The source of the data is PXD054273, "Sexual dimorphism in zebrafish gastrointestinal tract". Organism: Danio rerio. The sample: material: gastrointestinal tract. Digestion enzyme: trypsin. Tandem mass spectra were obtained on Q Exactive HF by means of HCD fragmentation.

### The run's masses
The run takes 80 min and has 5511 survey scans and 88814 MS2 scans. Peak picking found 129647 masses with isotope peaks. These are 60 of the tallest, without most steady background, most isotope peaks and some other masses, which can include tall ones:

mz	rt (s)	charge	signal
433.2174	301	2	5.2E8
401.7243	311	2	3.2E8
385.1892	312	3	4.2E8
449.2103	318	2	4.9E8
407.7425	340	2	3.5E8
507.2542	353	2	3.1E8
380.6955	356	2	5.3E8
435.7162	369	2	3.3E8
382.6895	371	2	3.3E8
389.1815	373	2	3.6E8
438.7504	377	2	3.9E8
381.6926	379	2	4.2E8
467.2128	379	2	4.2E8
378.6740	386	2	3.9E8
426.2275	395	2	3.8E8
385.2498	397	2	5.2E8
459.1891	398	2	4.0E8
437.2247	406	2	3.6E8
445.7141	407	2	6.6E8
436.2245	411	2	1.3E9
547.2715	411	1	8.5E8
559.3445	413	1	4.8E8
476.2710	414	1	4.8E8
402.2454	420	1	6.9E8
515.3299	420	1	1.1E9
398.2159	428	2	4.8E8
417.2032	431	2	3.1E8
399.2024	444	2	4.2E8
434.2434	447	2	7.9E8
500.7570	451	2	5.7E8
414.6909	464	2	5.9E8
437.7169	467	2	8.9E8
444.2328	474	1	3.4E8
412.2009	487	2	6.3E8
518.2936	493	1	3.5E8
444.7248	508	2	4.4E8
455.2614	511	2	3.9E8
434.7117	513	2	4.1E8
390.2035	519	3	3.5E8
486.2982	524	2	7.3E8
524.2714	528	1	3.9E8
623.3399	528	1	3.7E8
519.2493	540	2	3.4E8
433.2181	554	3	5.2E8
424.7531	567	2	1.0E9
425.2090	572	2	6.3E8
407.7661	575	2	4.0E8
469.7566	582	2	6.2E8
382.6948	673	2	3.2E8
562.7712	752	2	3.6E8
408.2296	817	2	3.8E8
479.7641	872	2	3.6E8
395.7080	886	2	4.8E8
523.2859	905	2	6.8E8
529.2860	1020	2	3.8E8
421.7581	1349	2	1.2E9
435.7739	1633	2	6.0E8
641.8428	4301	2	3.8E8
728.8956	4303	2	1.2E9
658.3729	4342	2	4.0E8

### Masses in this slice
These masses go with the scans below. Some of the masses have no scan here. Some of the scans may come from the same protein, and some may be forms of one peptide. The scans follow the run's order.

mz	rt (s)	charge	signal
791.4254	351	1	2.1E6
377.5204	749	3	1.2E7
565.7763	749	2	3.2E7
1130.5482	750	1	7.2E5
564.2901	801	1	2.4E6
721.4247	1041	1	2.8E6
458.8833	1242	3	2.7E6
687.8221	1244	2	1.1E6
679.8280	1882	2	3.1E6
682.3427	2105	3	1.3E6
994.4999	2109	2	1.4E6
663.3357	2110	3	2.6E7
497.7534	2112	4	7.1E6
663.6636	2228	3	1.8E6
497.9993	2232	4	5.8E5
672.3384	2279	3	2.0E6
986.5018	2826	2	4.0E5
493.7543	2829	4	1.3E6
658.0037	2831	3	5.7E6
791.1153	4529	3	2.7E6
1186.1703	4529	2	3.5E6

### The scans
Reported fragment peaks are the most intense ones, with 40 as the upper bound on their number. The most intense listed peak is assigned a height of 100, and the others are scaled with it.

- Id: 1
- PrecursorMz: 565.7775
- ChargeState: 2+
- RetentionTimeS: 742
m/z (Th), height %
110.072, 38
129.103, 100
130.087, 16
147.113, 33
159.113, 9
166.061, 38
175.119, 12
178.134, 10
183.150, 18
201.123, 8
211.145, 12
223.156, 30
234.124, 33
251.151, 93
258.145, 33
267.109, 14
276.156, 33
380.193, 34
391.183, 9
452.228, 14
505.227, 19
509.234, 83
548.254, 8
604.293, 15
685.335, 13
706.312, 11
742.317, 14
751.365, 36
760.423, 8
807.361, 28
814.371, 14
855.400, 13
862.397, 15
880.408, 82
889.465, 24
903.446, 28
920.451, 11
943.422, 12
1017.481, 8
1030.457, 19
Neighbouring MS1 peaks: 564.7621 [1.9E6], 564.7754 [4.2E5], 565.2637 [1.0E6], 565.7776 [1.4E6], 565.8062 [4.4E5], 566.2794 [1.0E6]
Top candidate: LHEFVNDEK
Est. probability: 99%
Fragment annotation:
147.113: y1
276.156: y2
391.183: y3
505.227: y4
604.293: y5
751.365: y6
880.408: y7
509.234: y8^2
251.151: b2
380.193: b3
855.400: b7
129.103: y1-18
130.087: y1-17
258.145: y2-18
862.397: y7-18
223.156: a2
267.109: internal HE
110.072: Imm-H

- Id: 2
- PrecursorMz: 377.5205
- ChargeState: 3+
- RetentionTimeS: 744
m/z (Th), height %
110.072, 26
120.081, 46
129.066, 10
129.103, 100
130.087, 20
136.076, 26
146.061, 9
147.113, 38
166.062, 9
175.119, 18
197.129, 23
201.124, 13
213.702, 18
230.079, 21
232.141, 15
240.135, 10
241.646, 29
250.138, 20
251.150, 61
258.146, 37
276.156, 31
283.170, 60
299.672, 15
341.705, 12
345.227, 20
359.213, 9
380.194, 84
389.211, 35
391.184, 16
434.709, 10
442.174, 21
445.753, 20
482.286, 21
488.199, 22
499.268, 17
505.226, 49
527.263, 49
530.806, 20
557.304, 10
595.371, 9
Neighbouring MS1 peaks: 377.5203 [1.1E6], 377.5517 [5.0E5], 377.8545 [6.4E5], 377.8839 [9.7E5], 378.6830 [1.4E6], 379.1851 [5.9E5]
Same neutral mass as scan 1, in a different charge state and at about the same time. Shared peaks include scan 1's b2, b3, y1, y2, y3 and y4.
Top candidate: LHEFVNDEK
Est. probability: 99%
Fragment annotation:
147.113: y1
276.156: y2
391.184: y3
505.226: y4
251.150: b2
380.194: b3
527.263: b4
129.103: y1-18
130.087: y1-17
258.146: y2-18
488.199: y4-17
499.268: a4
230.079: internal ND
110.072: Imm-H
120.081: Imm-F

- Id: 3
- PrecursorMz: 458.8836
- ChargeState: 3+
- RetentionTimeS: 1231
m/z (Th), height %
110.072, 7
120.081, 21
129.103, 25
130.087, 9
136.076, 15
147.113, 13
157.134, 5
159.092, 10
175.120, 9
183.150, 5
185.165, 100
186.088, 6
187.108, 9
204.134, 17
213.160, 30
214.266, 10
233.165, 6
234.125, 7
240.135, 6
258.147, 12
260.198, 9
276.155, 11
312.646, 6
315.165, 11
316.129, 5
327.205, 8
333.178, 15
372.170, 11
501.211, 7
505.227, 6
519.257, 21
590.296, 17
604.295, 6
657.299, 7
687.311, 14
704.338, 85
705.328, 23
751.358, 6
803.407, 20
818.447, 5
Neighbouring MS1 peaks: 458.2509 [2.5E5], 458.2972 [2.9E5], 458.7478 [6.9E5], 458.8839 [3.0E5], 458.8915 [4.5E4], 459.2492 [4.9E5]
Compared with scan 1, the neutral mass is about 244.09 Da heavier. Recurring here: scan 1's y1, y2, y4, y5 and y6.
Top candidate: PM(+15.99)LHEFVNDEK
Est. probability: 85%
Alternative assignments: P(+15.99)MLHEFVNDEK (confidence 10%)
Fragment annotation (top candidate):
147.113: y1
276.155: y2
505.227: y4
604.295: y5
751.358: y6
312.646: b5^2
129.103: y1-18
130.087: y1-17
258.147: y2-18
110.072: Imm-H
120.081: Imm-F

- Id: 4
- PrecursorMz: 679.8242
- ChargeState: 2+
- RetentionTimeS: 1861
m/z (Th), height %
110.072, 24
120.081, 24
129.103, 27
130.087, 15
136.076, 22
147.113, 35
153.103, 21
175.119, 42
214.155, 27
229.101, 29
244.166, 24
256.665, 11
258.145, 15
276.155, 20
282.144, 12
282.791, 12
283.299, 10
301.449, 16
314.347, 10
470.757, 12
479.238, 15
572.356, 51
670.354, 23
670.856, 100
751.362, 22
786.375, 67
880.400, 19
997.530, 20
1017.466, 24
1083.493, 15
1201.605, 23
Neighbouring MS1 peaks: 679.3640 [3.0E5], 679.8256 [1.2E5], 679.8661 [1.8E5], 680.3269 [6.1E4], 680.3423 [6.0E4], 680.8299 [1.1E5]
Against scan 3, this peptide measures about 16.00 Da lighter. Shared peaks include scan 3's y1, y2 and y6.
Top candidate: PMLHEFVNDEK
Est. probability: 99%
Fragment annotation:
147.113: y1
276.155: y2
751.362: y6
880.400: y7
1017.466: y8
229.101: b2
479.238: b4
1083.493: b9
129.103: y1-18
130.087: y1-17
258.145: y2-18
110.072: Imm-H
120.081: Imm-F

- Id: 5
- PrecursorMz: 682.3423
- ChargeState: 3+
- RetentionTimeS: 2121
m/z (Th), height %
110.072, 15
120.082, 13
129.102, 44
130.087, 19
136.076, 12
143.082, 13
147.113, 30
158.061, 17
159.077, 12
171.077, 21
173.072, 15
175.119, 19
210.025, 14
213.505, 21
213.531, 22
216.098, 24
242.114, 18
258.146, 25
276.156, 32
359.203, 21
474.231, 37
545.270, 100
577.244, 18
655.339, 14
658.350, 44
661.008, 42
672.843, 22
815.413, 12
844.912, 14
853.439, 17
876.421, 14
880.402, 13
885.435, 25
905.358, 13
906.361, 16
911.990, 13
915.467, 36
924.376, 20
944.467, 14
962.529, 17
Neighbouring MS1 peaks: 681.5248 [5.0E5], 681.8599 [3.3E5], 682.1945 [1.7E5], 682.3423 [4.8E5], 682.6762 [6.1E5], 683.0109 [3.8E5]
Top candidate: GTTVVRPM(+15.99)LH(+57.02)EFVNDEK
Est. probability: 30%
Fragment annotation:
147.113: y1
276.156: y2
880.402: y7
159.077: b2
885.435: b15^2
129.102: y1-18
130.087: y1-17
258.146: y2-18
242.114: b3-18
661.008: precursor-64^3
110.072: Imm-H
120.082: Imm-F

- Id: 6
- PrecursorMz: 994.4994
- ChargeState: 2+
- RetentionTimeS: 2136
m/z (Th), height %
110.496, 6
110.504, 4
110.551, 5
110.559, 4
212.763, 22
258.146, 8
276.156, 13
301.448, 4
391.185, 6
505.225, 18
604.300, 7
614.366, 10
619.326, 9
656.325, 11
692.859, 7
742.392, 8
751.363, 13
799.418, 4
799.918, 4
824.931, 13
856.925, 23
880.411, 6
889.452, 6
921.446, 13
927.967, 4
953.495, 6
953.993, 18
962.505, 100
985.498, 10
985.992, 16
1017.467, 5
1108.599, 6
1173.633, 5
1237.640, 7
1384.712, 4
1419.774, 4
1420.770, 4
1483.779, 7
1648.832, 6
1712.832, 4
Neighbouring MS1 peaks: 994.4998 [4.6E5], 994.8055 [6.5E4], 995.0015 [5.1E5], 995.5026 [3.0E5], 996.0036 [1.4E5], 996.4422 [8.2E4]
Relative to scan 3, this peptide measures about 613.36 Da heavier. Recurring here: scan 3's y2, y4, y5 and y6. Shifted by that mass, divided by the ion's charge: scan 3's b5^2 to 619.326 (b11^2 here).
Top candidate: GTTVVRPM(+15.99)LHEFVNDEK
Est. probability: 99%
Fragment annotation:
276.156: y2
391.185: y3
505.225: y4
604.300: y5
751.363: y6
880.411: y7
1017.467: y8
614.366: b6
1108.599: b10
1237.640: b11
619.326: b11^2
1384.712: b12
692.859: b12^2
1483.779: b13
742.392: b13^2
799.418: b14^2
1712.832: b15
856.925: b15^2
921.446: b16^2
258.146: y2-18
1419.774: b13-64
962.505: precursor-64^2
985.498: precursor-18^2
985.992: precursor-17^2
799.918: b14^2 iso1
1420.770: b13-64 iso1

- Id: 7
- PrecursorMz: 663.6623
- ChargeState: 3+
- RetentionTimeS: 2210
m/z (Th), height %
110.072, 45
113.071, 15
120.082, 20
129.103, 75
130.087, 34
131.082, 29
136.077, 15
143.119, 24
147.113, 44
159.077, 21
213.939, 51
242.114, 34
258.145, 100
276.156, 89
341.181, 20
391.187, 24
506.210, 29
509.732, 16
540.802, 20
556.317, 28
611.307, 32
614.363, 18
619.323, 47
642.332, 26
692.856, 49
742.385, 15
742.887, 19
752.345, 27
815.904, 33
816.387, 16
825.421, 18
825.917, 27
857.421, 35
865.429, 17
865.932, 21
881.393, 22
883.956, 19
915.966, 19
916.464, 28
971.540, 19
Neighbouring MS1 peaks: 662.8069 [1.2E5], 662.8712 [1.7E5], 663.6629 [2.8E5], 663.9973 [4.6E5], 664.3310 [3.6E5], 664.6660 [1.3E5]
Against scan 6, this peptide measures about 0.98 Da heavier. Shared peaks include scan 6's b6, b11^2, b12^2, b13^2, y2 and y3. Shifted by that mass, divided by the ion's charge: scan 6's b15^2 to 857.421, y4 to 506.210, y6 to 752.345, y7 to 881.393.
Top candidate: GTTVVRPM(+15.99)LHEFVN(+0.98)DEK
Est. probability: 90%
Alternative assignments: GTTVVRP(+15.99)MLHEFVN(+0.98)DEK (confidence 5%)
Fragment annotation (top candidate):
147.113: y1
276.156: y2
391.187: y3
506.210: y4
752.345: y6
881.393: y7
509.732: y8^2
815.904: y13^2
865.429: y14^2
915.966: y15^2
159.077: b2
614.363: b6
971.540: b9
619.323: b11^2
692.856: b12^2
742.385: b13^2
857.421: b15^2
129.103: y1-18
130.087: y1-17
258.145: y2-18
883.956: y15-64^2
242.114: b3-18
341.181: b4-18
131.082: a2
642.332: precursor-64^3
110.072: Imm-H
120.082: Imm-F
742.887: b13^2 iso1
865.932: y14^2 iso1
916.464: y15^2 iso1

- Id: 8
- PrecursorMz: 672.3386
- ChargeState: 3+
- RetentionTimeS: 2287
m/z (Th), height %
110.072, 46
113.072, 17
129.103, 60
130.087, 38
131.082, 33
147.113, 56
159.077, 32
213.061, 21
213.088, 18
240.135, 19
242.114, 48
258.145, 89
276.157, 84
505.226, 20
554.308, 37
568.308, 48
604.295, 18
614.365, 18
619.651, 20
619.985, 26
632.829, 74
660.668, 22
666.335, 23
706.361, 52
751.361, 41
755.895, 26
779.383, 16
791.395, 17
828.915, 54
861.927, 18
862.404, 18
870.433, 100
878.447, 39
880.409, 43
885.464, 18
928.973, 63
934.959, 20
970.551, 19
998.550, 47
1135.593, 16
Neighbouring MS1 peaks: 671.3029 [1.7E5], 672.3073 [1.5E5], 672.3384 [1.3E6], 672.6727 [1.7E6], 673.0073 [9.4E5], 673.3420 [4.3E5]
Top candidate: no confident match

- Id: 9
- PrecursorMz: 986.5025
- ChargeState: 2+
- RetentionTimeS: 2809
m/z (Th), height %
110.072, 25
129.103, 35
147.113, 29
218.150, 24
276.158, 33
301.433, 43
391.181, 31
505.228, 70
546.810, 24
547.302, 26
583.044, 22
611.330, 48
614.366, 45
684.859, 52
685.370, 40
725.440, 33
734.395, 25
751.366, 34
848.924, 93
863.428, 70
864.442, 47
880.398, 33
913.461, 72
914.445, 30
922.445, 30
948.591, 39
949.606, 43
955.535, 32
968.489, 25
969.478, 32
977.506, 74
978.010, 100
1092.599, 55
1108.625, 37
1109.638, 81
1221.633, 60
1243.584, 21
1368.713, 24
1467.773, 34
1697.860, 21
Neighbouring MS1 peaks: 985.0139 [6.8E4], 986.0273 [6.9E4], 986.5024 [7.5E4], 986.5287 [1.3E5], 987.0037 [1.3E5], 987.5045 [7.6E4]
Against scan 6, the neutral mass is about 15.99 Da lighter. The peaks in common include that scan's b6, y2, y3, y4, y6 and y7. Shifted by that mass, divided by the ion's charge: scan 6's b10 to 1092.599, b11 to 1221.633, b11^2 to 611.330, b12 to 1368.713, b12^2 to 684.859.
Top candidate: GTTVVRPMLHEFVNDEK
Est. probability: 99%
Fragment annotation:
147.113: y1
276.158: y2
391.181: y3
505.228: y4
751.366: y6
880.398: y7
614.366: b6
955.535: b9
1092.599: b10
546.810: b10^2
1221.633: b11
611.330: b11^2
1368.713: b12
684.859: b12^2
1467.773: b13
734.395: b13^2
848.924: b15^2
913.461: b16^2
129.103: y1-18
1243.584: y10-18
977.506: precursor-18^2
110.072: Imm-H
978.010: precursor-18^2 iso1

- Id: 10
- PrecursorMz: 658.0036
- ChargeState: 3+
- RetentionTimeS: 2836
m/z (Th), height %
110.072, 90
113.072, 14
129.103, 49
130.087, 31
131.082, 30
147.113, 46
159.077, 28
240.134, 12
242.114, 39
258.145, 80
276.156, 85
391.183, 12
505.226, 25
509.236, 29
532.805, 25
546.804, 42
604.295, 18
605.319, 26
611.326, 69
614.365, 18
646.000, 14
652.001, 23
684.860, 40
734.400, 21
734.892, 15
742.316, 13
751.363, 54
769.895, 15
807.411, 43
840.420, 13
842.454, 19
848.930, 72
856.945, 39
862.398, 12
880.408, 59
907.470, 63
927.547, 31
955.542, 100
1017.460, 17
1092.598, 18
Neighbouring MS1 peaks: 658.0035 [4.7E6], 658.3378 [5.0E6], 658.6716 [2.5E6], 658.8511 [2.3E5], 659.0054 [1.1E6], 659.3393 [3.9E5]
Same neutral mass as scan 9, at another charge and at about the same time. Recurring here: scan 9's b13^2, b15^2, y1, y2, y3, y4, y6 and y7.
Top candidate: GTTVVRPMLHEFVNDEK
Est. probability: 99%
Fragment annotation:
147.113: y1
276.156: y2
391.183: y3
505.226: y4
604.295: y5
751.363: y6
880.408: y7
1017.460: y8
509.236: y8^2
807.411: y13^2
856.945: y14^2
907.470: y15^2
605.319: y15^3
159.077: b2
614.365: b6
842.454: b8
955.542: b9
1092.598: b10
546.804: b10^2
611.326: b11^2
684.860: b12^2
734.400: b13^2
848.930: b15^2
129.103: y1-18
130.087: y1-17
258.145: y2-18
862.398: y7-18
242.114: b3-18
840.420: b15-17^2
131.082: a2
927.547: a9
652.001: precursor-18^3
110.072: Imm-H

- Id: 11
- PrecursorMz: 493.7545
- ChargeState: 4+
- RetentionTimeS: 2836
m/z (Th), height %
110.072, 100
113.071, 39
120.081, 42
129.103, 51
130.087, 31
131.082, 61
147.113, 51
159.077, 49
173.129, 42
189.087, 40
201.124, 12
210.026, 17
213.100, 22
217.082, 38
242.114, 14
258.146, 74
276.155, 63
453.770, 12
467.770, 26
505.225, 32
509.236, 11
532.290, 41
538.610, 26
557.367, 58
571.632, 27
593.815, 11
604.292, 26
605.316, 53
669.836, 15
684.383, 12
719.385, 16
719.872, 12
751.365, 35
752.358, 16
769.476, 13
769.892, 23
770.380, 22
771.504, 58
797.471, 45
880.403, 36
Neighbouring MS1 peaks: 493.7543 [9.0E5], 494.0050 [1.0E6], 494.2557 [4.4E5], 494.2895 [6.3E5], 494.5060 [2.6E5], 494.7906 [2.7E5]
Same neutral mass as scan 10, at another charge and at about the same time. Recurring here: scan 10's y1, y2, y4, y5, y6, y7, y8^2 and y15^3.
Top candidate: GTTVVRPMLHEFVNDEK
Est. probability: 99%
Fragment annotation:
147.113: y1
276.155: y2
505.225: y4
604.292: y5
751.365: y6
880.403: y7
509.236: y8^2
538.610: y13^3
571.632: y14^3
605.316: y15^3
159.077: b2
129.103: y1-18
130.087: y1-17
258.146: y2-18
242.114: b3-18
131.082: a2
173.129: internal TV-28
201.124: internal TV
110.072: Imm-H
120.081: Imm-F

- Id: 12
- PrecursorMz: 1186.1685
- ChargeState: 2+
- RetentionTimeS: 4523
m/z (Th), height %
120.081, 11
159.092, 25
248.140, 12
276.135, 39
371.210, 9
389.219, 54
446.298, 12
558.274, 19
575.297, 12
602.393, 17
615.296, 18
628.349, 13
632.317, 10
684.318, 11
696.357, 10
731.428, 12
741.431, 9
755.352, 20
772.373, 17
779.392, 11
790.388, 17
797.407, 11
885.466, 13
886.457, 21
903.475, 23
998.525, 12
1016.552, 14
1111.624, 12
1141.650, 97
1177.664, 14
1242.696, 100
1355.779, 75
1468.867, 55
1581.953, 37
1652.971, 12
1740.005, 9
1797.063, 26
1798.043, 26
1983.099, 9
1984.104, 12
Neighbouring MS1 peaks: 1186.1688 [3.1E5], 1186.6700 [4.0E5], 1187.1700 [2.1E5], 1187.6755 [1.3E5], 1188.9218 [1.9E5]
Top candidate: QFLWGSALLITPALEEGVTVVK
Est. probability: 99%
Fragment annotation:
446.298: y4
602.393: y6
731.428: y7
1141.650: y11
1242.696: y12
1355.779: y13
1468.867: y14
1581.953: y15
1652.971: y16
1740.005: y17
1797.063: y18
1983.099: y19
276.135: b2
389.219: b3
575.297: b4
632.317: b5
790.388: b7
903.475: b8
1016.552: b9
371.210: b3-18
558.274: b4-17
615.296: b5-17
772.373: b7-18
885.466: b8-18
886.457: b8-17
1111.624: b10-18
248.140: a2
1177.664: precursor-17^2
120.081: Imm-F
159.092: Imm-W
1984.104: y19 iso1

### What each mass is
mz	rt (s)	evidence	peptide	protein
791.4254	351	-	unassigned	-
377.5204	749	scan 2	LHEFVNDEK	Sucrase-isomaltase, intestinal (A0AC58HWA7)
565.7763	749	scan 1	LHEFVNDEK	Sucrase-isomaltase, intestinal (A0AC58HWA7)
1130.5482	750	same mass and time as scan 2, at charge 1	LHEFVNDEK	Sucrase-isomaltase, intestinal (A0AC58HWA7)
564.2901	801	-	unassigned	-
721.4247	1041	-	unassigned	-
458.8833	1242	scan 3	PM(+15.99)LHEFVNDEK (site uncertain)	Sucrase-isomaltase, intestinal (A0AC58HWA7)
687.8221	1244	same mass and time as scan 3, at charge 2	PM(+15.99)LHEFVNDEK (site uncertain)	Sucrase-isomaltase, intestinal (A0AC58HWA7)
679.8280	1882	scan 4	PMLHEFVNDEK	Sucrase-isomaltase, intestinal (A0AC58HWA7)
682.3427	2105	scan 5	GTTVVRPM(+15.99)LH(+57.02)EFVNDEK (only a guess)	Sucrase-isomaltase, intestinal (A0AC58HWA7), if the peptide is right
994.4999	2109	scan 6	GTTVVRPM(+15.99)LHEFVNDEK	Sucrase-isomaltase, intestinal (A0AC58HWA7)
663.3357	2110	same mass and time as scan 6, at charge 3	GTTVVRPM(+15.99)LHEFVNDEK	Sucrase-isomaltase, intestinal (A0AC58HWA7)
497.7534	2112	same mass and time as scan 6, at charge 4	GTTVVRPM(+15.99)LHEFVNDEK	Sucrase-isomaltase, intestinal (A0AC58HWA7)
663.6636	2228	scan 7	GTTVVRPM(+15.99)LHEFVN(+0.98)DEK (site uncertain)	Sucrase-isomaltase, intestinal (A0AC58HWA7)
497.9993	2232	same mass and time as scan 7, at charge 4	GTTVVRPM(+15.99)LHEFVN(+0.98)DEK (site uncertain)	Sucrase-isomaltase, intestinal (A0AC58HWA7)
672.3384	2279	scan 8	unassigned	-
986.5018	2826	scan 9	GTTVVRPMLHEFVNDEK	Sucrase-isomaltase, intestinal (A0AC58HWA7)
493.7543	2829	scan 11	GTTVVRPMLHEFVNDEK	Sucrase-isomaltase, intestinal (A0AC58HWA7)
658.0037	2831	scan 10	GTTVVRPMLHEFVNDEK	Sucrase-isomaltase, intestinal (A0AC58HWA7)
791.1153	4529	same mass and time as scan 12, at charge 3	QFLWGSALLITPALEEGVTVVK	Sucrase-isomaltase, intestinal (A0AC58HWA7)
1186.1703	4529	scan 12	QFLWGSALLITPALEEGVTVVK	Sucrase-isomaltase, intestinal (A0AC58HWA7)

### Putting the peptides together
- Scans 1, 2, 3, 4, 6, 7, 9, 10, 11 and 12: 4 peptides of Sucrase-isomaltase, intestinal (si, A0AC58HWA7). These scans cover residues 1587-1603 and 1610-1631 of its 1809 residues. Scan 5 may belong here too.